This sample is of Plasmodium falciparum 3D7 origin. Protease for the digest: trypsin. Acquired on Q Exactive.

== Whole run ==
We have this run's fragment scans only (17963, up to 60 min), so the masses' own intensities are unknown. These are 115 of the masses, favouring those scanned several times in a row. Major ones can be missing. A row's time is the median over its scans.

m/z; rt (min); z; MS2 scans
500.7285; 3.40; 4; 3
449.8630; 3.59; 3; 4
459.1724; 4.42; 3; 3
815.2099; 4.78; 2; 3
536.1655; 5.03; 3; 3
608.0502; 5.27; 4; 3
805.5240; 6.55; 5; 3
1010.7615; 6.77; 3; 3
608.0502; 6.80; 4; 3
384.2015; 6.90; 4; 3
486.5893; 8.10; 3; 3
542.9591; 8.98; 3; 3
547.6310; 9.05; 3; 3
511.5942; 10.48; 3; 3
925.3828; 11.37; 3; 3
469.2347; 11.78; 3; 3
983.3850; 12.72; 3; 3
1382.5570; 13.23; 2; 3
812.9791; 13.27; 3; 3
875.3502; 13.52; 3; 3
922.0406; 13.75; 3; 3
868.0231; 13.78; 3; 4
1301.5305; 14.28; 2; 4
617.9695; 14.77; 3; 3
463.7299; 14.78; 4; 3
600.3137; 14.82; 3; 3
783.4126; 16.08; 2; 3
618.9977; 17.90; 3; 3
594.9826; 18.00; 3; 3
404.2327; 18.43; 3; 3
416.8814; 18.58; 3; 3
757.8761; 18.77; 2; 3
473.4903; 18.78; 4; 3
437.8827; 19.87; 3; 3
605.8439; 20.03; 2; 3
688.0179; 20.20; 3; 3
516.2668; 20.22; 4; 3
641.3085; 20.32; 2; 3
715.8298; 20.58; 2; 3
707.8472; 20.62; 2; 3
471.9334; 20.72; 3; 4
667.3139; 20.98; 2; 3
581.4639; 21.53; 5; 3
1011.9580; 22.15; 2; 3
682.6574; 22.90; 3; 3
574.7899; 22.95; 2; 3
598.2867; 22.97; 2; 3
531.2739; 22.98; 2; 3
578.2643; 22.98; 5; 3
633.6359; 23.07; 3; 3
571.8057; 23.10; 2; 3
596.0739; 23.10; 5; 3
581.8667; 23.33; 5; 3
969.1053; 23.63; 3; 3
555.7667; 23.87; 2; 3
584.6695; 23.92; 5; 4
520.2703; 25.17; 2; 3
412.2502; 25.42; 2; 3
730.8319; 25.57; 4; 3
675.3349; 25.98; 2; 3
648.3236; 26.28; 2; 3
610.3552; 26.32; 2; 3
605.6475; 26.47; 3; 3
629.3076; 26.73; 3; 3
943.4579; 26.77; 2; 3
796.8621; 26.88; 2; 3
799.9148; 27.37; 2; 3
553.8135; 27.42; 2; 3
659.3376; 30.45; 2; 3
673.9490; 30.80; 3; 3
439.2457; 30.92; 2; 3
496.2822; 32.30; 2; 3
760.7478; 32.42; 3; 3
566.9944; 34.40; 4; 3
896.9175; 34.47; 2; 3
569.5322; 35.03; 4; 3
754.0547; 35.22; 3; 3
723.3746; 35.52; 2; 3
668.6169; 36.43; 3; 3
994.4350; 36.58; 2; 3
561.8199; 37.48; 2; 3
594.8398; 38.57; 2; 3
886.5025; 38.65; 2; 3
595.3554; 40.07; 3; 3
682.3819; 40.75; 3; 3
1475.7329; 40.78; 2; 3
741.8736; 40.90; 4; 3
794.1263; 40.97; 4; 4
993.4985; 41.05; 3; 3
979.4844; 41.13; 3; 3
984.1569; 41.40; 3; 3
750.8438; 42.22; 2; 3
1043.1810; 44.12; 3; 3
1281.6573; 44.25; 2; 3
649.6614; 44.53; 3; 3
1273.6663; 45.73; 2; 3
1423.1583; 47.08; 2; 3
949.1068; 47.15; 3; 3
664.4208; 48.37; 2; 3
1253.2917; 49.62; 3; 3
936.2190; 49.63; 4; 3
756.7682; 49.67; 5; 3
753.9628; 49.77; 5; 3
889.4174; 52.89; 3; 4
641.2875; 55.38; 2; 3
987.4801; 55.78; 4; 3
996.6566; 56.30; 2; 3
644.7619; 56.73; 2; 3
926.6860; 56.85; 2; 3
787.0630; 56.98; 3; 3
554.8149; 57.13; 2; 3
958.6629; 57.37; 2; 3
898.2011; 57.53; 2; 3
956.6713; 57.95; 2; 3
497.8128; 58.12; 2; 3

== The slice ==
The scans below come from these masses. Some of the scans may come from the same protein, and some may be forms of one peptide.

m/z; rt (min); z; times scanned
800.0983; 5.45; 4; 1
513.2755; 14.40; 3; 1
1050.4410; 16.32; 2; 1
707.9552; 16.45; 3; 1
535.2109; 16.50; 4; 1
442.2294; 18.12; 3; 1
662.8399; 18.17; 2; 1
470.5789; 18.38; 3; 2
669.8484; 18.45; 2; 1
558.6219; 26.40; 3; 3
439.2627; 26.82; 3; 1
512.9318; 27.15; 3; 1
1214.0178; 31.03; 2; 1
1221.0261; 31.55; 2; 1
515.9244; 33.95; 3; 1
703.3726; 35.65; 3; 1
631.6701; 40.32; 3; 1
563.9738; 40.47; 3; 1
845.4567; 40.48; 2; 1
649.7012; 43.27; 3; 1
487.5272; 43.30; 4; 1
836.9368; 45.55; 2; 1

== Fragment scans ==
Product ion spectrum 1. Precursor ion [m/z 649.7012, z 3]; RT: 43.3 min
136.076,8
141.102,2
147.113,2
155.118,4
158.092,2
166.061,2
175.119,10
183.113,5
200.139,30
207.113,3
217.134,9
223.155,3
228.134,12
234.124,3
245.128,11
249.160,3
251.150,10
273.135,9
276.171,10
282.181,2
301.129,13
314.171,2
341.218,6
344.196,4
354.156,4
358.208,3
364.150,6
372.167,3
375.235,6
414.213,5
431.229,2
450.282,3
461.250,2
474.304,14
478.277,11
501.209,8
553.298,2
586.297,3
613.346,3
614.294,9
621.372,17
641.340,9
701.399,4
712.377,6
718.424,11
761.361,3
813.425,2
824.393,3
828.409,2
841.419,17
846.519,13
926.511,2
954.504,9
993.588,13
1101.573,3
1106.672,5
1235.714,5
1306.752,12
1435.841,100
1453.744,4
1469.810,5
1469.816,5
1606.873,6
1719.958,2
Matched peaks:
| m/z | ion |
|---|---|
| 175.119 | y1 +R |
| 375.235 | y3 +SL |
| 474.304 | y4 +V |
| 621.372 | y5 +F |
| 718.424 | y6 +P |
| 846.519 | y7 +K |
| 993.588 | y8 +F |
| 1106.672 | y9 +I |
| 1235.714 | y10 +E |
| 1306.752 | y11 +A |
| 1469.816 | y12 +Y |
| 1606.873 | y13 +H |
| 1719.958 | y14 +L |
| 228.134 | b2 +NL |
| 341.218 | b3 +L |
| 478.277 | b4 +H |
| 641.340 | b5 +Y |
| 712.377 | b6 +A |
| 841.419 | b7 +E |
| 954.504 | b8 +I |
| 1101.573 | b9 +F |
| 158.092 | y1-NH3 |
| 358.208 | y3-NH3 |
| 701.399 | y6-NH3 |
| 461.250 | b4-NH3 |
| 824.393 | b7-NH3 |
| 200.139 | a2 |
| 450.282 | a4 |
| 613.346 | a5 |
| 813.425 | a7 |
| 926.511 | a8 |
| 217.134 | internal-PF-CO |
| 223.155 | internal-LH-CO |
| 245.128 | internal-PF |
| 251.150 | internal-LH |
| 273.135 | internal-HY-CO |
| 276.171 | internal-FK |
| 301.129 | internal-HY |
| 314.171 | internal-AEI |
| 344.196 | internal-PFV |
| 364.150 | internal-YAE |
| 372.167 | internal-HYA |
| 414.213 | internal-LHY |
| 431.229 | internal-PFVS |
| 501.209 | internal-HYAE |
| 136.076 | immonium Y |
Possible peptides: {"NLLHYAEIFKPFVSLR": "confident, 99%"}

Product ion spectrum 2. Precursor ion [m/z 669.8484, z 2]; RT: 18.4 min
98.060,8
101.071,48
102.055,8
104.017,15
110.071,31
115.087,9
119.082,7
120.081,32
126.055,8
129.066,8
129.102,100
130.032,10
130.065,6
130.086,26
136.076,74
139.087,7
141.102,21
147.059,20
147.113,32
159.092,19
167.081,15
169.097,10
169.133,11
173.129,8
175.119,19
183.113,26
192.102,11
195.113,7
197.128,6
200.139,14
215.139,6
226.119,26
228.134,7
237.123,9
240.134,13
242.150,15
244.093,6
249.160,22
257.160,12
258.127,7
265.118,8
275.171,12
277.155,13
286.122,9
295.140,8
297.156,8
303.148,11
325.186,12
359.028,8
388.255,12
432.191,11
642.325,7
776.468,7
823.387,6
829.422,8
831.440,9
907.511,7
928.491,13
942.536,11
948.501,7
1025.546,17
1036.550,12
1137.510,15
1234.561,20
Matched peaks:
| m/z | ion |
|---|---|
| 147.113 | y1 +K |
| 275.171 | y2 +Q |
| 388.255 | y3 +I |
| 776.468 | y6 +FLQ |
| 907.511 | y7 +M |
| 1036.550 | y8 +E |
| 303.148 | b2 +C(cam)K(me) |
| 432.191 | b3 +E |
| 823.387 | b6 +MFL |
| 129.102 | y1-H2O |
| 130.086 | y1-NH3 |
| 257.160 | y2-H2O |
| 286.122 | b2-NH3 |
| 101.071 | immonium Q |
| 102.055 | immonium E |
| 120.081 | immonium F |
Possible peptides: {"C(cam)K(me)EMFLQIQK": "fairly confident, 90%"}

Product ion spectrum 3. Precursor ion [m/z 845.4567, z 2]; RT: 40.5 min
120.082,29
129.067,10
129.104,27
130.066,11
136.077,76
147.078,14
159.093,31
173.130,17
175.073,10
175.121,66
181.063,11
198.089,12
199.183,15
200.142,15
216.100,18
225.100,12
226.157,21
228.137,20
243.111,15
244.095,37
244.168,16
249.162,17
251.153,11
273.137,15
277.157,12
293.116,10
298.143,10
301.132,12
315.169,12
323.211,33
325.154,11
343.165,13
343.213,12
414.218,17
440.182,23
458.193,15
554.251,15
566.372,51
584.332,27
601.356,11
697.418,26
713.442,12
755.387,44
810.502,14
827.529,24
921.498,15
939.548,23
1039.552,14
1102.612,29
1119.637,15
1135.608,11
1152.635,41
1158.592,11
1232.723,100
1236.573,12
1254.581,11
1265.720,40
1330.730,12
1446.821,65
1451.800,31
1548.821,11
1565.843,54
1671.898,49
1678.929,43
Matched peaks:
| m/z | ion |
|---|---|
| 175.121 | y1 +R |
| 601.356 | y5 |
| 827.529 | y7 +IL |
| 1119.637 | y9 +YE |
| 1232.723 | y10 +L |
| 1446.821 | y12 +VD |
| 244.095 | b2 +QD |
| 343.165 | b3 +V |
| 458.193 | b4 +D |
| 584.332 | y5-NH3 |
| 697.418 | y6-NH3 |
| 810.502 | y7-NH3 |
| 939.548 | y8-NH3 |
| 1102.612 | y9-NH3 |
| 1330.730 | y11-NH3 |
| 325.154 | b3-H2O |
| 440.182 | b4-H2O |
| 554.251 | b5-NH3 |
| 216.100 | a2 |
| 315.169 | a3 |
| 249.162 | internal-LY-CO |
| 277.157 | internal-LY |
| 293.116 | internal-YE |
| 136.077 | immonium Y |
Possible peptides: {"QDVDLYEILGVNRR": "fairly confident, 90%"}

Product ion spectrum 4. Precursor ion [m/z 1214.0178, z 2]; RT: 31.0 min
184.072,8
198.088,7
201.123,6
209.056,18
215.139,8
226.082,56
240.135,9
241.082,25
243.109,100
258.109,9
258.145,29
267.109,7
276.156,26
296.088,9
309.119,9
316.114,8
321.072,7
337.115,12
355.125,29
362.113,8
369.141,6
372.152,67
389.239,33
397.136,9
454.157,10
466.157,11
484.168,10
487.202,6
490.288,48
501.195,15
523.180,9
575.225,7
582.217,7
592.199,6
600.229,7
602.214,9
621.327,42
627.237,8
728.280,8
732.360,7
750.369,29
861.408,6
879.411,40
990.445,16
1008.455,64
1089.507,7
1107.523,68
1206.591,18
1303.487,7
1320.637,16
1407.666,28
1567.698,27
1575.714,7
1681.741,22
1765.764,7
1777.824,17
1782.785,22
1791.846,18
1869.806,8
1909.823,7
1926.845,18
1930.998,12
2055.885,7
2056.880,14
Matched peaks:
| m/z | ion |
|---|---|
| 276.156 | y2 +EK |
| 389.239 | y3 +L |
| 490.288 | y4 +T |
| 621.327 | y5 +M |
| 750.369 | y6 +E |
| 879.411 | y7 +E |
| 1008.455 | y8 +E |
| 1107.523 | y9 +V |
| 1206.591 | y10 +V |
| 1320.637 | y11 +N |
| 1407.666 | y12 +S |
| 1567.698 | y13 +C(cam) |
| 1681.741 | y14 +N |
| 1782.785 | y15 +T |
| 1869.806 | y16 +S |
| 1926.845 | y17 +G |
| 2055.885 | y18 +E |
| 243.109 | b2 +NQ |
| 372.152 | b3 +E |
| 501.195 | b4 +E |
| 258.145 | y2-H2O |
| 732.360 | y6-H2O |
| 861.408 | y7-H2O |
| 990.445 | y8-H2O |
| 1089.507 | y9-H2O |
| 1765.764 | y15-NH3 |
| 1909.823 | y17-NH3 |
| 226.082 | b2-NH3 |
| 355.125 | b3-NH3 |
| 484.168 | b4-NH3 |
| 627.237 | b6-H2O |
| 728.280 | b7-H2O |
| 1303.487 | b12-NH3 |
| 215.139 | internal-TL |
| 258.109 | internal-QE |
| 316.114 | internal-EEG |
| 362.113 | internal-NC(cam)S |
| 487.202 | internal-VEEE |
| 2056.880 | y18 M+1 |
Possible peptides: {"NQEEGSTNC(cam)SNVVEEEMTLEK": "confident, 99%"}

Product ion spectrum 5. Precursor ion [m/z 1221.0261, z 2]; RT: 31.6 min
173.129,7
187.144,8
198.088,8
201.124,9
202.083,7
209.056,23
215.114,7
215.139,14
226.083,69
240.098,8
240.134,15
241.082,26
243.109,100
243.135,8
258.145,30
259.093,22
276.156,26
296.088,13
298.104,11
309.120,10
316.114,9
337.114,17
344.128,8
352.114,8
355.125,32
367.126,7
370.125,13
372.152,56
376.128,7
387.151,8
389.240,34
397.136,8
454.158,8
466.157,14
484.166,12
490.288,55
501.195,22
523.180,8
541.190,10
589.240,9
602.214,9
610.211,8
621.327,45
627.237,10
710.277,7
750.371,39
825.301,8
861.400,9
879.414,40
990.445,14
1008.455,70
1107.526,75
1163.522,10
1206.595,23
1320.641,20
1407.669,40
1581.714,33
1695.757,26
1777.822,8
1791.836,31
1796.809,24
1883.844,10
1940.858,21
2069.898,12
Against scan 4, the neutral mass is about 14.02 Da heavier. The peaks in common include that scan's y5, y6, y7, y8, y9, y10, y11 and y12. Moved by the same mass: scan 4's y13 to 1581.714, y14 to 1695.757, y15 to 1796.809, y16 to 1883.844, y17 to 1940.858.
Matched peaks:
| m/z | ion |
|---|---|
| 276.156 | y2 +EK |
| 389.240 | y3 +L |
| 490.288 | y4 +T |
| 621.327 | y5 +M |
| 750.371 | y6 +E |
| 879.414 | y7 +E |
| 1008.455 | y8 +E |
| 1107.526 | y9 +V |
| 1206.595 | y10 +V |
| 1320.641 | y11 +N |
| 1407.669 | y12 +S |
| 1581.714 | y13 +C(pam) |
| 1695.757 | y14 +N |
| 1796.809 | y15 +T |
| 1883.844 | y16 +S |
| 1940.858 | y17 +G |
| 2069.898 | y18 +E |
| 243.109 | b2 +NQ |
| 372.152 | b3 +E |
| 501.195 | b4 +E |
| 258.145 | y2-H2O |
| 861.400 | y7-H2O |
| 990.445 | y8-H2O |
| 226.083 | b2-NH3 |
| 355.125 | b3-NH3 |
| 484.166 | b4-NH3 |
| 541.190 | b5-NH3 |
| 627.237 | b6-H2O |
| 215.114 | a2 |
| 187.144 | internal-TL-CO |
| 202.083 | internal-SN |
| 215.139 | internal-TL |
| 241.082 | internal-EE-H2O |
| 243.135 | internal-LE |
| 259.093 | internal-EE |
| 298.104 | internal-EEG-H2O |
| 316.114 | internal-EEG |
| 376.128 | internal-NC(pam)S |
| 387.151 | internal-QEE |
Possible peptides: {"NQEEGSTNC(pam)SNVVEEEMTLEK": "fairly confident, 90%"}

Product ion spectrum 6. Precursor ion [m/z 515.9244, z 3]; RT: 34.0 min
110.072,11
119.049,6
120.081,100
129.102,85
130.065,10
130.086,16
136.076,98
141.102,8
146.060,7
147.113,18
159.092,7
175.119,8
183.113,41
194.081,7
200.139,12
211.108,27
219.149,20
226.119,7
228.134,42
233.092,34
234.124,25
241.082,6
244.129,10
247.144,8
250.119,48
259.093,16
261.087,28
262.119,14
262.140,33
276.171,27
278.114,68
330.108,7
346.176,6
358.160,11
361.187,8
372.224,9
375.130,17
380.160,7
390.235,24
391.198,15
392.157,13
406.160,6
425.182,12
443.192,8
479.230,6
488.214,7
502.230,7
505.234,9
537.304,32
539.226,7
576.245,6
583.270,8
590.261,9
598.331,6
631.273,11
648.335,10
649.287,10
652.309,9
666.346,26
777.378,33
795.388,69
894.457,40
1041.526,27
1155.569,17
Matched peaks:
| m/z | ion |
|---|---|
| 147.113 | y1 +K |
| 262.140 | y2 +D |
| 390.235 | y3 +K |
| 537.304 | y4 +F |
| 666.346 | y5 +E |
| 795.388 | y6 +E |
| 894.457 | y7 +V |
| 1041.526 | y8 +F |
| 1155.569 | y9 +N |
| 228.134 | b2 +LN |
| 391.198 | b3 +Y |
| 652.309 | b5 +NF |
| 129.102 | y1-H2O |
| 130.086 | y1-NH3 |
| 244.129 | y2-H2O |
| 372.224 | y3-H2O |
| 648.335 | y5-H2O |
| 777.378 | y6-H2O |
| 211.108 | b2-NH3 |
| 488.214 | b4-NH3 |
| 200.139 | a2 |
| 219.149 | internal-FV-CO |
| 234.124 | internal-NF-CO |
| 241.082 | internal-EE-H2O |
| 247.144 | internal-FV |
| 250.119 | internal-NY-CO |
| 259.093 | internal-EE |
| 262.119 | internal-NF |
| 276.171 | internal-FK |
| 278.114 | internal-NY |
| 358.160 | internal-VEE |
| 361.187 | internal-NFV |
| 392.157 | internal-NYN |
| 406.160 | internal-EEF |
| 425.182 | internal-YNF |
| 539.226 | internal-NYNF |
| 120.081 | immonium F |
| 136.076 | immonium Y |
Possible peptides: {"LNYNFVEEFKDK": "confident, 99%"}

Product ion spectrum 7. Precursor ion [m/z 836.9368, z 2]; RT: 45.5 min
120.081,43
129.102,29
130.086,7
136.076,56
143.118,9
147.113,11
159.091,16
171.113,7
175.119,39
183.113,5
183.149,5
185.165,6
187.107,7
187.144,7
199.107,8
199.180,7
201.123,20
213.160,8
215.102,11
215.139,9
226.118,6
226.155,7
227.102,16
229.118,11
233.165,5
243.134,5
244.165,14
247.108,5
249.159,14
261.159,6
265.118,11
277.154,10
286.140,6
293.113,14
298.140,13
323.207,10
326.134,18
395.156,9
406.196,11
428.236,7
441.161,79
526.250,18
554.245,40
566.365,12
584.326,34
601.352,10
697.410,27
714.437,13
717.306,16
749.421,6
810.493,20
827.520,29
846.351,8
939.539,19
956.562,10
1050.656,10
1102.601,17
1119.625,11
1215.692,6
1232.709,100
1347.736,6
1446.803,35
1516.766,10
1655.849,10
Compared with scan 3, the neutral mass is about 17.04 Da lighter. Shared peaks include scan 3's y1, y5, y7, y9, y10 and y12. Moved by the same mass: that scan's b3 to 326.134, b4 to 441.161.
Matched peaks:
| m/z | ion |
|---|---|
| 175.119 | y1 +R |
| 601.352 | y5 |
| 714.437 | y6 +L |
| 827.520 | y7 +I |
| 956.562 | y8 +E |
| 1119.625 | y9 +Y |
| 1232.709 | y10 +L |
| 1347.736 | y11 +D |
| 1446.803 | y12 +V |
| 326.134 | b3 +(pyro)-QDV |
| 441.161 | b4 +D |
| 554.245 | b5 +L |
| 717.306 | b6 +Y |
| 846.351 | b7 +E |
| 428.236 | y3-NH3 |
| 584.326 | y5-NH3 |
| 697.410 | y6-NH3 |
| 810.493 | y7-NH3 |
| 939.539 | y8-NH3 |
| 1102.601 | y9-NH3 |
| 1215.692 | y10-NH3 |
| 298.140 | a3 |
| 526.250 | a5 |
| 143.118 | internal-LG-CO |
| 171.113 | internal-LG |
| 187.107 | internal-DV-CO |
| 201.123 | internal-DL-CO |
| 215.102 | internal-DV |
| 215.139 | internal-EI-CO |
| 229.118 | internal-DL |
| 243.134 | internal-EI |
| 249.159 | internal-LY-CO |
| 265.118 | internal-YE-CO |
| 277.154 | internal-LY |
| 293.113 | internal-YE |
| 406.196 | internal-LYE |
| 136.076 | immonium Y |
Possible peptides: {"(pyro)-QDVDLYEILGVNRR": "confident, 99%"}

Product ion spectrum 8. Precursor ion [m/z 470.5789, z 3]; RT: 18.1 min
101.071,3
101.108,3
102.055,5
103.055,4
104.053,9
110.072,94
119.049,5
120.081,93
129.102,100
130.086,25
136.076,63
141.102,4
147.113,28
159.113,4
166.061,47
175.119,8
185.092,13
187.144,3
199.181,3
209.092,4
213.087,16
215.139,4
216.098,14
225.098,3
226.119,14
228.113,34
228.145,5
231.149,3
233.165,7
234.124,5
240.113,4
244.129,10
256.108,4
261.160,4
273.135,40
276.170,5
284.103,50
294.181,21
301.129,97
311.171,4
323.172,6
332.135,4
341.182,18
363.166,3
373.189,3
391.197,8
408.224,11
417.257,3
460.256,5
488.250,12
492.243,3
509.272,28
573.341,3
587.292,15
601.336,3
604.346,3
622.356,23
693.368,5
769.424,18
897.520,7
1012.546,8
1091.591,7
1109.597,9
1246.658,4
Matched peaks:
| m/z | ion |
|---|---|
| 147.113 | y1 +K |
| 294.181 | y2 +F |
| 408.224 | y3 +N |
| 509.272 | y4 +T |
| 622.356 | y5 +L |
| 769.424 | y6 +F |
| 897.520 | y7 +K |
| 1012.546 | y8 +D |
| 1109.597 | y9 +P |
| 1246.658 | y10 +H |
| 301.129 | b2 +YH |
| 129.102 | y1-H2O |
| 130.086 | y1-NH3 |
| 276.170 | y2-H2O |
| 391.197 | y3-NH3 |
| 492.243 | y4-NH3 |
| 604.346 | y5-H2O |
| 1091.591 | y9-H2O |
| 273.135 | a2 |
| 185.092 | internal-PD-CO |
| 187.144 | internal-LT-CO |
| 213.087 | internal-PD |
| 215.139 | internal-LT |
| 216.098 | internal-TN |
| 233.165 | internal-FL-CO |
| 244.129 | internal-DK |
| 261.160 | internal-FL |
| 341.182 | internal-PDK |
| 363.166 | internal-TNF |
| 488.250 | internal-PDKF |
| 601.336 | internal-PDKFL |
| 101.108 | immonium K |
| 110.072 | immonium H |
| 120.081 | immonium F |
| 136.076 | immonium Y |
Possible peptides: {"YHPDKFLTNFK": "confident, 99%"}

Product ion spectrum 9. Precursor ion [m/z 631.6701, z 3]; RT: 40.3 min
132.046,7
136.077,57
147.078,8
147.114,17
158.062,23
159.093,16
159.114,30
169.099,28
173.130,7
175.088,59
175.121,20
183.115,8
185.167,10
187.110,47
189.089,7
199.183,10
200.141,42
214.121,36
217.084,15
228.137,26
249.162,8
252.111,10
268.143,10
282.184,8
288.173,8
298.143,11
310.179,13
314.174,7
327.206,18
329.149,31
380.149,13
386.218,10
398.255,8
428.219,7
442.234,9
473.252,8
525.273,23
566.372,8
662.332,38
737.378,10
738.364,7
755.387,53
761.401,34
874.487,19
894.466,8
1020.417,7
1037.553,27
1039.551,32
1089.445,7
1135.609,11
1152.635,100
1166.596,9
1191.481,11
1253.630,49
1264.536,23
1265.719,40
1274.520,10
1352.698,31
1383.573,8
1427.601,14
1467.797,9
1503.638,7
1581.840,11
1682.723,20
Matched peaks:
| m/z | ion |
|---|---|
| 147.114 | y1 +K |
| 310.179 | y2 +Y |
| 525.273 | y4 +NT |
| 662.332 | y5 +H |
| 761.401 | y6 +V |
| 874.487 | y7 +I |
| 1037.553 | y8 +Y |
| 1166.596 | y9 +E |
| 1253.630 | y10 +S |
| 1352.698 | y11 +V |
| 314.174 | b3 +VDV |
| 428.219 | b4 +N |
| 147.078 | y2-NH3 2+ |
| 187.110 | a2 |
| 327.206 | internal-VNI |
| 329.149 | internal-DVN |
| 380.149 | internal-SEY |
| 442.234 | internal-DVNI |
| 136.077 | immonium Y |
Possible peptides: {"VDVNIVSEYIVHNTYK": "fairly confident, 90%"}

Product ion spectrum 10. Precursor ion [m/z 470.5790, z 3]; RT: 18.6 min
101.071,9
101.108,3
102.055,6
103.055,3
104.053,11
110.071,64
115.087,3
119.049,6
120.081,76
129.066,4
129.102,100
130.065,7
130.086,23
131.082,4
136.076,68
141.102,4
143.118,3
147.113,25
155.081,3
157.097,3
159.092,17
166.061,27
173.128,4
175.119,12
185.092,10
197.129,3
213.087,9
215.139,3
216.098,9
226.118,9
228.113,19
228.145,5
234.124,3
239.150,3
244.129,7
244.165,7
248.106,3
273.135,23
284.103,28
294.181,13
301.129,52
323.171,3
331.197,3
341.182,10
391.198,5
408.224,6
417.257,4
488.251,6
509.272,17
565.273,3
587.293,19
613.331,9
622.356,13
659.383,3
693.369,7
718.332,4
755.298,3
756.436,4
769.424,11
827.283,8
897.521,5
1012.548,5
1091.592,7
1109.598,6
The same precursor as scan 8. The peaks in common include that scan's y2, y3, y4, y5, y6, y7, y8 and y9.
Matched peaks:
| m/z | ion |
|---|---|
| 147.113 | y1 +K |
| 294.181 | y2 +F |
| 408.224 | y3 +N |
| 509.272 | y4 +T |
| 622.356 | y5 +L |
| 769.424 | y6 +F |
| 897.521 | y7 +K |
| 1012.548 | y8 +D |
| 1109.598 | y9 +P |
| 301.129 | b2 +YH |
| 129.102 | y1-H2O |
| 130.086 | y1-NH3 |
| 391.198 | y3-NH3 |
| 1091.592 | y9-H2O |
| 248.106 | b4-H2O 2+ |
| 273.135 | a2 |
| 185.092 | internal-PD-CO |
| 197.129 | internal-LT-H2O |
| 213.087 | internal-PD |
| 215.139 | internal-LT |
| 216.098 | internal-TN |
| 244.129 | internal-DK |
| 341.182 | internal-PDK |
| 488.251 | internal-PDKF |
| 101.108 | immonium K |
| 110.071 | immonium H |
| 120.081 | immonium F |
| 136.076 | immonium Y |
Possible peptides: {"YHPDKFLTNFK": "confident, 99%"}

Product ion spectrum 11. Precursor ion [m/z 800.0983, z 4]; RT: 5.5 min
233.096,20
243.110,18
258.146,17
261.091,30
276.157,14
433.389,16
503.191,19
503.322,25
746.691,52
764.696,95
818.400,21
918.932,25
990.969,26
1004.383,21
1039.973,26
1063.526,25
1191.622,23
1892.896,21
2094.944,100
Matched peaks:
| m/z | ion |
|---|---|
| 276.157 | y2 +EK |
| 503.322 | y4 +KV |
| 1063.526 | y9 |
| 1191.622 | y10 +K |
| 818.400 | y14 2+ |
| 918.932 | y16 2+ +NS |
| 990.969 | y18 2+ +SG |
| 2094.944 | y19 +N |
| 261.091 | b2 +ME |
| 503.191 | b4 +NQ |
| 1004.383 | b9 |
| 258.146 | y2-H2O |
| 233.096 | a2 |
| 243.110 | internal-NQ |
Possible peptides: {"MENQNTGNDVNSGNSEN(deam)AEKSEQSEKVEK": "tentative, 55%", "MENQNTGNDVNSGN(deam)SENAEKSEQSEKVEK": "doubtful, 25%"}
Same sequence; the site is what is uncertain.

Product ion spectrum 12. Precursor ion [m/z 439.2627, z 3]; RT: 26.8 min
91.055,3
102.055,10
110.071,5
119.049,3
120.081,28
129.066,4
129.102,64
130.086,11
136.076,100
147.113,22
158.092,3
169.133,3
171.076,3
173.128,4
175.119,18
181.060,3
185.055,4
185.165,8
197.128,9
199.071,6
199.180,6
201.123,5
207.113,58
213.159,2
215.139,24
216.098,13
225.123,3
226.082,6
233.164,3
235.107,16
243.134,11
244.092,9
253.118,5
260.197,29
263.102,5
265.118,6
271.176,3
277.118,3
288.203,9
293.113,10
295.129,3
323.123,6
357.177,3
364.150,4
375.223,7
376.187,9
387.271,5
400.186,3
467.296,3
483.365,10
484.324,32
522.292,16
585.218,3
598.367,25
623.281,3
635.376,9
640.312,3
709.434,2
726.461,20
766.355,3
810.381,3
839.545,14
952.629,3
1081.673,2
Matched peaks:
| m/z | ion |
|---|---|
| 175.119 | y1 +R |
| 288.203 | y2 +L |
| 387.271 | y3 +V |
| 484.324 | y4 +P |
| 598.367 | y5 +N |
| 726.461 | y6 +K |
| 839.545 | y7 +L |
| 952.629 | y8 +I |
| 1081.673 | y9 +E |
| 235.107 | b2 +AY |
| 364.150 | b3 +E |
| 158.092 | y1-NH3 |
| 271.176 | y2-NH3 |
| 467.296 | y4-NH3 |
| 709.434 | y6-NH3 |
| 207.113 | a2 |
| 169.133 | internal-PV-CO |
| 185.165 | internal-VL-CO |
| 197.128 | internal-PV |
| 213.159 | internal-VL |
| 215.139 | internal-EI-CO |
| 225.123 | internal-EI-H2O |
| 243.134 | internal-EI |
| 265.118 | internal-YE-CO |
| 293.113 | internal-YE |
| 102.055 | immonium E |
| 136.076 | immonium Y |
Possible peptides: {"AYEILKNPVLR": "confident, 99%"}

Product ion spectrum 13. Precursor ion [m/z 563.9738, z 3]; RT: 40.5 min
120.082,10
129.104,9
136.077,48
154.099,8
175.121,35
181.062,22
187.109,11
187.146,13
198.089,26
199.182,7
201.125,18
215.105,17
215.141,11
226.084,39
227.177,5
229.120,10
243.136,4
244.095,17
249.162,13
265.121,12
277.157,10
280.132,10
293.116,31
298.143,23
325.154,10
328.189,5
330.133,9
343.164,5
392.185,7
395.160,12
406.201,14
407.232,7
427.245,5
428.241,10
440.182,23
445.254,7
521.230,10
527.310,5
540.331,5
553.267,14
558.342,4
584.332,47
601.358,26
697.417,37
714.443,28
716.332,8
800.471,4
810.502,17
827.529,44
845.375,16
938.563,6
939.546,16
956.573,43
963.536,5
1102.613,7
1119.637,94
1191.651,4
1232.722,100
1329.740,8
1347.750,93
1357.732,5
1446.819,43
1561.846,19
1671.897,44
Same neutral mass as scan 3, in a different charge state and at about the same time. Recurring here: scan 3's b2, b3, y1, y5, y7, y9, y10 and y12.
Matched peaks:
| m/z | ion |
|---|---|
| 175.121 | y1 +R |
| 601.358 | y5 |
| 714.443 | y6 +L |
| 827.529 | y7 +I |
| 956.573 | y8 +E |
| 1119.637 | y9 +Y |
| 1232.722 | y10 +L |
| 1347.750 | y11 +D |
| 1446.819 | y12 +V |
| 1561.846 | y13 +D |
| 244.095 | b2 +QD |
| 343.164 | b3 +V |
| 428.241 | y3-NH3 |
| 527.310 | y4-NH3 |
| 584.332 | y5-NH3 |
| 697.417 | y6-NH3 |
| 810.502 | y7-NH3 |
| 938.563 | y8-H2O |
| 939.546 | y8-NH3 |
| 1102.613 | y9-NH3 |
| 1329.740 | y11-H2O |
| 226.084 | b2-H2O |
| 325.154 | b3-H2O |
| 440.182 | b4-H2O |
| 553.267 | b5-H2O |
| 716.332 | b6-H2O |
| 845.375 | b7-H2O |
| 187.109 | internal-DV-CO |
| 199.182 | internal-IL-CO |
| 201.125 | internal-DL-CO |
| 215.105 | internal-DV |
| 215.141 | internal-EI-CO |
| 227.177 | internal-IL |
| 229.120 | internal-DL |
| 243.136 | internal-EI |
| 249.162 | internal-LY-CO |
| 265.121 | internal-YE-CO |
| 277.157 | internal-LY |
| 293.116 | internal-YE |
| 328.189 | internal-VDL |
| 330.133 | internal-DVD |
| 392.185 | internal-DLY |
| 406.201 | internal-LYE |
| 427.245 | internal-GVNR |
| 521.230 | internal-DLYE |
| 136.077 | immonium Y |
Possible peptides: {"QDVDLYEILGVNRR": "fairly confident, 90%"}

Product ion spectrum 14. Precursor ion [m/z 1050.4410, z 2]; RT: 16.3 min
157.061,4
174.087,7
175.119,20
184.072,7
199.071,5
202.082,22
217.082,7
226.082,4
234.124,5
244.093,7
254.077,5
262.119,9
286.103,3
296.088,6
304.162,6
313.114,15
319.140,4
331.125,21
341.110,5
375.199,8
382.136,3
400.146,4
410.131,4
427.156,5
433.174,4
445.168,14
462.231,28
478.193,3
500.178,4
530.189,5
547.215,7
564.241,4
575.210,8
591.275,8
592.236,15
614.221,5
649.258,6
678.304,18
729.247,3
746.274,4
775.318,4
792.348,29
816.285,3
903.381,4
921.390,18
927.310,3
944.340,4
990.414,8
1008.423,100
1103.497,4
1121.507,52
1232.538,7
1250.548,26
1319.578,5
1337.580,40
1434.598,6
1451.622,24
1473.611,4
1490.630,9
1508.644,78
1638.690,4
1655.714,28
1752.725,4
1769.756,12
Matched peaks:
| m/z | ion |
|---|---|
| 175.119 | y1 +R |
| 304.162 | y2 +E |
| 375.199 | y3 +A |
| 462.231 | y4 +S |
| 591.275 | y5 +E |
| 678.304 | y6 +S |
| 792.348 | y7 +N |
| 921.390 | y8 +E |
| 1008.423 | y9 +S |
| 1121.507 | y10 +I |
| 1250.548 | y11 +E |
| 1337.580 | y12 +S |
| 1451.622 | y13 +N |
| 1508.644 | y14 +G |
| 1655.714 | y15 +F |
| 1769.756 | y16 +N |
| 202.082 | b2 +NS |
| 331.125 | b3 +E |
| 445.168 | b4 +N |
| 592.236 | b5 +F |
| 649.258 | b6 +G |
| 775.318 | y7-NH3 |
| 903.381 | y8-H2O |
| 990.414 | y9-H2O |
| 1103.497 | y10-H2O |
| 1232.538 | y11-H2O |
| 1319.578 | y12-H2O |
| 1434.598 | y13-NH3 |
| 1490.630 | y14-H2O |
| 1638.690 | y15-NH3 |
| 1752.725 | y16-NH3 |
| 184.072 | b2-H2O |
| 313.114 | b3-H2O |
| 427.156 | b4-H2O |
| 575.210 | b5-NH3 |
| 746.274 | b7-NH3 |
| 174.087 | a2 |
| 564.241 | a5 |
| 199.071 | internal-SE-H2O |
| 217.082 | internal-SE |
| 226.082 | internal-EN-H2O |
| 234.124 | internal-NF-CO |
| 244.093 | internal-EN |
| 262.119 | internal-NF |
| 319.140 | internal-NFG |
| 478.193 | internal-SENF |
Possible peptides: {"NSENFGNSEISENSESAER": "confident, 99%"}

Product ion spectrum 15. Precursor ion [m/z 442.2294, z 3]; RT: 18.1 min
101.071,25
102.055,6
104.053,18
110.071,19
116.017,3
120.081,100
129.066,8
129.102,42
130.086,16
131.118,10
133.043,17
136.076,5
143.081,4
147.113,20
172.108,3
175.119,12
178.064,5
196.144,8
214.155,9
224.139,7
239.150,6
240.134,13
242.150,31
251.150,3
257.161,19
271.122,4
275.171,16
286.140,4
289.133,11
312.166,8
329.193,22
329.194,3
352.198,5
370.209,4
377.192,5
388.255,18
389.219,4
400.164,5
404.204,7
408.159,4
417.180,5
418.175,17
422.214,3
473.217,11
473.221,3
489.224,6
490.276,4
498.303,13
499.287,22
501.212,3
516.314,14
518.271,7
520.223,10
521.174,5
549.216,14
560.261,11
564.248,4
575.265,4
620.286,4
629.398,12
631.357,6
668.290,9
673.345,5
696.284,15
Against scan 2, this peptide measures about 14.02 Da lighter. Shared peaks include scan 2's y1, y2 and y3. Moved by the same mass: scan 2's b2 to 289.133, b3 to 418.175.
Matched peaks:
| m/z | ion |
|---|---|
| 147.113 | y1 +K |
| 275.171 | y2 +Q |
| 388.255 | y3 +I |
| 516.314 | y4 +Q |
| 629.398 | y5 +L |
| 289.133 | b2 +C(cam)K |
| 418.175 | b3 +E |
| 549.216 | b4 +M |
| 696.284 | b5 +F |
| 129.102 | y1-H2O |
| 130.086 | y1-NH3 |
| 257.161 | y2-H2O |
| 498.303 | y4-H2O |
| 499.287 | y4-NH3 |
| 271.122 | b2-H2O |
| 400.164 | b3-H2O |
| 133.043 | a1 |
| 668.290 | a5 |
| 214.155 | internal-LQ-CO |
| 242.150 | internal-LQ |
| 370.209 | internal-QIQ |
| 389.219 | internal-FLQ |
| 408.159 | internal-EMF |
| 101.071 | immonium Q |
| 102.055 | immonium E |
| 104.053 | immonium M |
| 120.081 | immonium F |
Possible peptides: {"C(cam)KEMFLQIQK": "confident, 99%"}
Further peaks fit a co-eluting peptide: QGVHILIAC(cam)PGR, 3+, precursor 440.91. Ions: y1 175.119, y3 329.193, b4 422.214, y4 489.224, y5 560.261, y6 673.345

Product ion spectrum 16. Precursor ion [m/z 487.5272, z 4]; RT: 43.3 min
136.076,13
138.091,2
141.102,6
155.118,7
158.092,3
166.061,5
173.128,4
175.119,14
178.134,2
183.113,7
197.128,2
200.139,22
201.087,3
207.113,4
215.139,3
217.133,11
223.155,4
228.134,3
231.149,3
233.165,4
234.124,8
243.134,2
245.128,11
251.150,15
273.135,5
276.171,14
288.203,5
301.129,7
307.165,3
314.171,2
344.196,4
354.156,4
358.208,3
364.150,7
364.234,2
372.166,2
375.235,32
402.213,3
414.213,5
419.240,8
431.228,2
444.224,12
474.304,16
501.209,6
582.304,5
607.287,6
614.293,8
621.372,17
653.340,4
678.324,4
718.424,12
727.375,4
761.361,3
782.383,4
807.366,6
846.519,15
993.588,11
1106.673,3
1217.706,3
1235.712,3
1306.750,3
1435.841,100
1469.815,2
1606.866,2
The same neutral mass as scan 1, at another charge and at about the same time. The peaks in common include that scan's y6, y7, y8, y9, y10, y11, y12 and y13.
Matched peaks:
| m/z | ion |
|---|---|
| 175.119 | y1 +R |
| 288.203 | y2 +L |
| 375.235 | y3 +S |
| 474.304 | y4 +V |
| 621.372 | y5 +F |
| 718.424 | y6 +P |
| 846.519 | y7 +K |
| 993.588 | y8 +F |
| 1106.673 | y9 +I |
| 1235.712 | y10 +E |
| 1306.750 | y11 +A |
| 1469.815 | y12 +Y |
| 1606.866 | y13 +H |
| 228.134 | b2 +NL |
| 158.092 | y1-NH3 |
| 358.208 | y3-NH3 |
| 1217.706 | y10-H2O |
| 200.139 | a2 |
| 314.171 | internal-AEI |
| 344.196 | internal-PFV |
| 364.150 | internal-YAE |
| 364.234 | internal-LLH |
| 372.166 | internal-HYA |
| 414.213 | internal-LHY |
| 431.228 | internal-PFVS |
| 501.209 | internal-HYAE |
| 136.076 | immonium Y |
Possible peptides: {"NLLHYAEIFKPFVSLR": "confident, 99%"}

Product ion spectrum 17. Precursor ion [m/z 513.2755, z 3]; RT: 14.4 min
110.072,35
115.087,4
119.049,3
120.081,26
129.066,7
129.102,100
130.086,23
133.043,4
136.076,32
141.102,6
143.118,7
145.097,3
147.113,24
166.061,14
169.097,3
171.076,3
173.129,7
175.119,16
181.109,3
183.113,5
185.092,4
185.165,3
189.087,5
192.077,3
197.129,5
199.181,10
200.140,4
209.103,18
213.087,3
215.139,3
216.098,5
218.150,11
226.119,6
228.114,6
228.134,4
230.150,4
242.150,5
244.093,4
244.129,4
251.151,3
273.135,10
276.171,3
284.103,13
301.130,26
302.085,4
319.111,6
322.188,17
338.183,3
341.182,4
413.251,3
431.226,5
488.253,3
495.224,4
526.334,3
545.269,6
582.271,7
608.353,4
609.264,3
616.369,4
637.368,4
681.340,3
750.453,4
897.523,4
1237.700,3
Relative to scan 10, the neutral mass is about 128.09 Da heavier. The peaks in common include that scan's b2 and y1. Moved by the same mass: that scan's y4 to 637.368 (y5 here), y5 to 750.453 (y6 here), y6 to 897.523 (y7 here), y9 to 1237.700 (y10 here).
Matched peaks:
| m/z | ion |
|---|---|
| 147.113 | y1 +K |
| 637.368 | y5 |
| 750.453 | y6 +L |
| 897.523 | y7 +F |
| 1237.700 | y10 +PDK |
| 301.130 | b2 +YH |
| 129.102 | y1-H2O |
| 130.086 | y1-NH3 |
| 273.135 | a2 |
| 341.182 | internal-PDK |
| 488.253 | internal-PDKF |
| 110.072 | immonium H |
| 120.081 | immonium F |
| 136.076 | immonium Y |
Possible peptides: {"YHPDKFLTNFKK": "fairly confident, 90%"}

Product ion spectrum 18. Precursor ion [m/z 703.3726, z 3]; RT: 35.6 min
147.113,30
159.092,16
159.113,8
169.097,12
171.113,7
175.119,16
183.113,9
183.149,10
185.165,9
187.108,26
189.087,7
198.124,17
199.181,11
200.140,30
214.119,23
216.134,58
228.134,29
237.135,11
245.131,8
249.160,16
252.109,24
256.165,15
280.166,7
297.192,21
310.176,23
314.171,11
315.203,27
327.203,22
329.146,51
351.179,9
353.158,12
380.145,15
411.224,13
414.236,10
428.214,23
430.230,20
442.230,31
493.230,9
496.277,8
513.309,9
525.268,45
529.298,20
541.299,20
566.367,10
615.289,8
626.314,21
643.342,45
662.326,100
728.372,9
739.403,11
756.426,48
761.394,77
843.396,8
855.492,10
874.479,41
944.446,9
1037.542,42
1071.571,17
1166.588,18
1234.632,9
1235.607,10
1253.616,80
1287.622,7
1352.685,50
Relative to scan 9, the neutral mass is about 215.11 Da heavier. Recurring here: that scan's y4, y5, y6, y7, y8, y9, y10 and y11. Shifted by that mass: that scan's b4 to 643.342 (b6 here).
Matched peaks:
| m/z | ion |
|---|---|
| 147.113 | y1 +K |
| 310.176 | y2 +Y |
| 411.224 | y3 +T |
| 525.268 | y4 +N |
| 662.326 | y5 +H |
| 761.394 | y6 +V |
| 874.479 | y7 +I |
| 1037.542 | y8 +Y |
| 1166.588 | y9 +E |
| 1253.616 | y10 +S |
| 1352.685 | y11 +V |
| 216.134 | b2 +SK |
| 315.203 | b3 +V |
| 430.230 | b4 +D |
| 529.298 | b5 +V |
| 643.342 | b6 +N |
| 756.426 | b7 +I |
| 855.492 | b8 +V |
| 1071.571 | b10 +SE |
| 1234.632 | b11 +Y |
| 1235.607 | y10-H2O |
| 198.124 | b2-H2O |
| 297.192 | b3-H2O |
| 626.314 | b6-NH3 |
| 739.403 | b7-NH3 |
| 159.113 | internal-VS-CO |
| 169.097 | internal-VS-H2O |
| 187.108 | internal-VS |
| 200.140 | internal-NI-CO |
| 214.119 | internal-VN |
| 228.134 | internal-NI |
| 237.135 | internal-VH |
| 252.109 | internal-HN |
| 314.171 | internal-VDV |
| 327.203 | internal-VNI |
| 329.146 | internal-DVN |
| 351.179 | internal-VHN |
| 353.158 | internal-HNT |
| 380.145 | internal-SEY |
| 414.236 | internal-NIVS |
| 428.214 | internal-VDVN |
| 442.230 | internal-DVNI |
| 493.230 | internal-SEYI |
Possible peptides: {"SKVDVNIVSEYIVHNTYK": "confident, 99%"}

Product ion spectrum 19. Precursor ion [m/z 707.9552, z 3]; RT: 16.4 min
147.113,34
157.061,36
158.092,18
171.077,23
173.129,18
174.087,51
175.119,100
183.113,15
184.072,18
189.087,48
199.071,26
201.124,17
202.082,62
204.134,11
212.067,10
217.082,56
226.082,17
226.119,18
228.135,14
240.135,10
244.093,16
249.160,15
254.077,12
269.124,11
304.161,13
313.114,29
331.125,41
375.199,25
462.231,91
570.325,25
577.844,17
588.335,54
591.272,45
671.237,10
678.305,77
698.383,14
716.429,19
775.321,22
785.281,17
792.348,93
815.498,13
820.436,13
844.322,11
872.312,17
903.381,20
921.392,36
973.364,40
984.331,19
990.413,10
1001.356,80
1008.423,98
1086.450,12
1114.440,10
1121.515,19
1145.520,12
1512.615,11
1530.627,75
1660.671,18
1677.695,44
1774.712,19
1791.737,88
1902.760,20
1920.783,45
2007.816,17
Matched peaks: no ion series assigned
Possible peptides: unassigned

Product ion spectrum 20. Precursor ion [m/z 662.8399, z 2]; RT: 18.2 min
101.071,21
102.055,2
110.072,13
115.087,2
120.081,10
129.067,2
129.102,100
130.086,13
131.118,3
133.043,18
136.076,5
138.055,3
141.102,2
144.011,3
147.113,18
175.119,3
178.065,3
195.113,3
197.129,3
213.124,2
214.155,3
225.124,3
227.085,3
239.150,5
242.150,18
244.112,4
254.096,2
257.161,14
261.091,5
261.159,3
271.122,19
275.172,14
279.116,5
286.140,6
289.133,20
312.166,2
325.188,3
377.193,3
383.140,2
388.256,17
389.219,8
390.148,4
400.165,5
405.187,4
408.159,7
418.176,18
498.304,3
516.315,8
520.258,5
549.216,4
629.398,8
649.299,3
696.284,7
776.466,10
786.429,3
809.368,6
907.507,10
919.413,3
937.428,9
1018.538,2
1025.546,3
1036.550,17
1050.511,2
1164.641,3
Same neutral mass as scan 15, in a different charge state and at about the same time. Recurring here: that scan's b3, b4, b5, y1, y2, y3, y4 and y5.
Matched peaks:
| m/z | ion |
|---|---|
| 147.113 | y1 +K |
| 275.172 | y2 +Q |
| 388.256 | y3 +I |
| 516.315 | y4 +Q |
| 629.398 | y5 +L |
| 776.466 | y6 +F |
| 907.507 | y7 +M |
| 1036.550 | y8 +E |
| 1164.641 | y9 +K |
| 289.133 | b2 +C(cam)K |
| 418.176 | b3 +E |
| 549.216 | b4 +M |
| 696.284 | b5 +F |
| 809.368 | b6 +L |
| 405.187 | b6 2+ |
| 937.428 | b7 +Q |
| 1050.511 | b8 +I |
| 129.102 | y1-H2O |
| 130.086 | y1-NH3 |
| 257.161 | y2-H2O |
| 498.304 | y4-H2O |
| 1018.538 | y8-H2O |
| 271.122 | b2-H2O |
| 400.165 | b3-H2O |
| 919.413 | b7-H2O |
| 133.043 | a1 |
| 214.155 | internal-LQ-CO |
| 242.150 | internal-LQ |
| 261.091 | internal-EM |
| 261.159 | internal-FL |
| 279.116 | internal-MF |
| 389.219 | internal-FLQ |
| 390.148 | internal-EMF-H2O |
| 408.159 | internal-EMF |
| 520.258 | internal-MFLQ |
| 101.071 | immonium Q |
| 102.055 | immonium E |
| 120.081 | immonium F |
Possible peptides: {"C(cam)KEMFLQIQK": "confident, 99%"}

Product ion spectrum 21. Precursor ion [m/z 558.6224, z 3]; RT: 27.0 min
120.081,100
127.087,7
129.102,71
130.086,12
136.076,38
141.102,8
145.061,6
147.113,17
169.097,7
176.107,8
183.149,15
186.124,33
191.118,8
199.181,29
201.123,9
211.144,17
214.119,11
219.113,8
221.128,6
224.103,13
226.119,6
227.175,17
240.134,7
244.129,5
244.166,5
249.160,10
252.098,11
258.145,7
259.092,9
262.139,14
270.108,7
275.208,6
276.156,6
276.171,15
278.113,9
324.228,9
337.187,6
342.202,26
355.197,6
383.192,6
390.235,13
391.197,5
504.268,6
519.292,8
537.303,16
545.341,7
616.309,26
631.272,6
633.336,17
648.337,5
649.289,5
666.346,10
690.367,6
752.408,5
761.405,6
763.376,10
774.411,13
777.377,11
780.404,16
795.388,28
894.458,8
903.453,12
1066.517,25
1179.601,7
Relative to scan 6, the neutral mass is about 128.09 Da heavier. Shared peaks include that scan's y1, y2, y3, y4, y5, y6 and y7. Shifted by that mass: that scan's b3 to 519.292 (b4 here), b5 to 780.404 (b6 here).
Matched peaks:
| m/z | ion |
|---|---|
| 147.113 | y1 +K |
| 262.139 | y2 +D |
| 390.235 | y3 +K |
| 537.303 | y4 +F |
| 666.346 | y5 +E |
| 795.388 | y6 +E |
| 894.458 | y7 +V |
| 519.292 | b4 |
| 633.336 | b5 +N |
| 780.404 | b6 +F |
| 129.102 | y1-H2O |
| 130.086 | y1-NH3 |
| 244.129 | y2-H2O |
| 648.337 | y5-H2O |
| 777.377 | y6-H2O |
| 616.309 | b5-NH3 |
| 763.376 | b6-NH3 |
| 752.408 | a6 |
| 259.092 | internal-EE |
| 276.171 | internal-FK |
| 278.113 | internal-NY |
| 391.197 | internal-LNY |
| 120.081 | immonium F |
| 136.076 | immonium Y |
Possible peptides: {"KLNYNFVEEFKDK": "confident, 99%"}

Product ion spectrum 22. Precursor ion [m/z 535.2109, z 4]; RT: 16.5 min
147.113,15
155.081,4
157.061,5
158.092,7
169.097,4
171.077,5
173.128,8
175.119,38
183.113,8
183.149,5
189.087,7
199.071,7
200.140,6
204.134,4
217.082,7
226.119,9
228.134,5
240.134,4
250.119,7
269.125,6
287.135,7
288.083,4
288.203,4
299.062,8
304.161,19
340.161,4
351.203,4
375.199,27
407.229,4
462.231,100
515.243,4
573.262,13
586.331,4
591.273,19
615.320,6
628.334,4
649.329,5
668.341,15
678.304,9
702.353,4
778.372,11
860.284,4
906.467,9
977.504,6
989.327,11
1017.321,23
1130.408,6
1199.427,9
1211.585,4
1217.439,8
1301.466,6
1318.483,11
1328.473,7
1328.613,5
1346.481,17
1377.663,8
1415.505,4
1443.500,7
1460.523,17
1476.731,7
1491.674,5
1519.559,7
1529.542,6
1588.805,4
Relative to scan 14, this peptide measures about 37.95 Da heavier. The peaks in common include that scan's y1, y2, y3, y4, y5 and y6.
Matched peaks:
| m/z | ion |
|---|---|
| 175.119 | y1 +R |
| 304.161 | y2 +E |
| 375.199 | y3 +A |
| 462.231 | y4 +S |
| 591.273 | y5 +E |
| 678.304 | y6 +S |
| 1017.321 | b9 |
| 1130.408 | b10 +I |
| 1217.439 | b11 +S |
| 1346.481 | b12 +E |
| 1460.523 | b13 +N |
| 158.092 | y1-NH3 |
| 287.135 | y2-NH3 |
| 573.262 | y5-H2O |
| 1199.427 | b11-H2O |
| 1328.473 | b12-H2O |
| 1443.500 | b13-NH3 |
| 1529.542 | b14-H2O |
| 989.327 | a9 |
| 1318.483 | a12 |
| 189.087 | internal-SE-CO |
| 199.071 | internal-SE-H2O |
| 217.082 | internal-SE |
Possible peptides: {"NSENFGNSEISENSESAER, carrying a calcium ion in place of two protons (+37.947 Da) at an undetermined site": "fairly confident, 90%"}

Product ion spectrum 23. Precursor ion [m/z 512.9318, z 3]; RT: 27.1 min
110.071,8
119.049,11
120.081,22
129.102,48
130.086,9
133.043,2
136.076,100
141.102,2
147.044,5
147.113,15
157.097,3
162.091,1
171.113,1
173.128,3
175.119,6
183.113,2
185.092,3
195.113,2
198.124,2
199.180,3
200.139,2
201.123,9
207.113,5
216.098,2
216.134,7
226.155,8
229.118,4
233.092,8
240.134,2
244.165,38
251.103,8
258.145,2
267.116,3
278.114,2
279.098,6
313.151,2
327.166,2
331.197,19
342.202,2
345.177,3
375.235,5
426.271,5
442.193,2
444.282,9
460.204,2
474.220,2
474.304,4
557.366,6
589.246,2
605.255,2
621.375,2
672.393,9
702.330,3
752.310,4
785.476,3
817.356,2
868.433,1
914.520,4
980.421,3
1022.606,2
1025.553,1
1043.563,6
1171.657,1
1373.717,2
Matched peaks:
| m/z | ion |
|---|---|
| 147.113 | y1 +K |
| 244.165 | y2 +P |
| 331.197 | y3 +S |
| 444.282 | y4 +L |
| 557.366 | y5 +I |
| 672.393 | y6 +D |
| 785.476 | y7 +L |
| 914.520 | y8 +E |
| 1043.563 | y9 +E |
| 1171.657 | y10 +K |
| 1373.717 | y12 +DS |
| 279.098 | b2 +YD |
| 752.310 | b6 |
| 980.421 | b8 +LD |
| 129.102 | y1-H2O |
| 130.086 | y1-NH3 |
| 226.155 | y2-H2O |
| 157.097 | y3-H2O 2+ |
| 426.271 | y4-H2O |
| 1025.553 | y9-H2O |
| 605.255 | b5-H2O |
| 251.103 | a2 |
| 173.128 | internal-LS-CO |
| 183.113 | internal-LS-H2O |
| 185.092 | internal-SP |
| 198.124 | internal-SK-H2O |
| 201.123 | internal-LS |
| 216.134 | internal-SK |
| 229.118 | internal-LD |
| 240.134 | internal-KE-H2O |
| 258.145 | internal-KE |
| 327.166 | internal-SKE-H2O |
| 342.202 | internal-LDI |
| 345.177 | internal-SKE |
| 460.204 | internal-DSKE |
| 474.220 | internal-SKEE |
| 136.076 | immonium Y |
Possible peptides: {"YDSKEELDILSPK": "confident, 99%"}

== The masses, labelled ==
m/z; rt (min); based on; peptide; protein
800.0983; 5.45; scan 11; MENQNTGNDVNSGNSEN(deam)AEKSEQSEKVEK (uncertain); DnaJ protein, putative (Q8IKA6), if the peptide is right
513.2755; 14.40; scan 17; YHPDKFLTNFKK; DnaJ protein, putative (Q8IKA6)
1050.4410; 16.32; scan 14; NSENFGNSEISENSESAER; DnaJ protein, putative (Q8IKA6)
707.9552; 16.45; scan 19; not assigned; -
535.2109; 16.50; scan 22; NSENFGNSEISENSESAER plus a calcium ion in place of two protons (+37.947 Da), site not determined; DnaJ protein, putative (Q8IKA6)
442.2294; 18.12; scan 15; C(cam)KEMFLQIQK; DnaJ protein, putative (Q8IKA6)
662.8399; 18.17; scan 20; C(cam)KEMFLQIQK; DnaJ protein, putative (Q8IKA6)
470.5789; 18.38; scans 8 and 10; YHPDKFLTNFK; DnaJ protein, putative (Q8IKA6)
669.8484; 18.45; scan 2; C(cam)K(me)EMFLQIQK; DnaJ protein, putative (Q8IKA6)
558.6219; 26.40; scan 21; KLNYNFVEEFKDK; Mediator of RNA polymerase II transcription subunit 18, putative (Q8I5S3)
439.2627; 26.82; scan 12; AYEILKNPVLR; DnaJ protein, putative (Q8IKA6)
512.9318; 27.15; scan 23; YDSKEELDILSPK; Mediator of RNA polymerase II transcription subunit 18, putative (Q8I5S3)
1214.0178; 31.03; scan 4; NQEEGSTNC(cam)SNVVEEEMTLEK; DnaJ protein, putative (Q8IKA6)
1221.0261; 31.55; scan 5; NQEEGSTNC(pam)SNVVEEEMTLEK; DnaJ protein, putative (Q8IKA6)
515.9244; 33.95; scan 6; LNYNFVEEFKDK; Mediator of RNA polymerase II transcription subunit 18, putative (Q8I5S3)
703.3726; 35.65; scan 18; SKVDVNIVSEYIVHNTYK; Mediator of RNA polymerase II transcription subunit 18, putative (Q8I5S3)
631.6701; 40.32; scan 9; VDVNIVSEYIVHNTYK; Mediator of RNA polymerase II transcription subunit 18, putative (Q8I5S3)
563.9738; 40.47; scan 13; QDVDLYEILGVNRR; DnaJ protein, putative (Q8IKA6)
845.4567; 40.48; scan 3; QDVDLYEILGVNRR; DnaJ protein, putative (Q8IKA6)
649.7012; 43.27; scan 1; NLLHYAEIFKPFVSLR; Mediator of RNA polymerase II transcription subunit 18, putative (Q8I5S3)
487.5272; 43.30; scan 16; NLLHYAEIFKPFVSLR; Mediator of RNA polymerase II transcription subunit 18, putative (Q8I5S3)
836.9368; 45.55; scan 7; (pyro)-QDVDLYEILGVNRR; DnaJ protein, putative (Q8IKA6)

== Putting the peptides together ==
- Scans 1, 6, 9, 16, 18, 21 and 23: 6 peptides of Mediator of RNA polymerase II transcription subunit 18, putative (PF3D7_1213200, Q8I5S3). These scans cover residues 105-117, 155-172 and 245-273 of its 278 residues.
- Scans 2, 3, 4, 5, 7, 8, 10, 12, 13, 14, 15, 17, 20 and 22: 7 peptides of DnaJ protein, putative (PF3D7_1473200, Q8IKA6). These scans cover residues 5-18, 35-46, 144-162 and 206-247 of its 454 residues. Scan 11 may belong here too.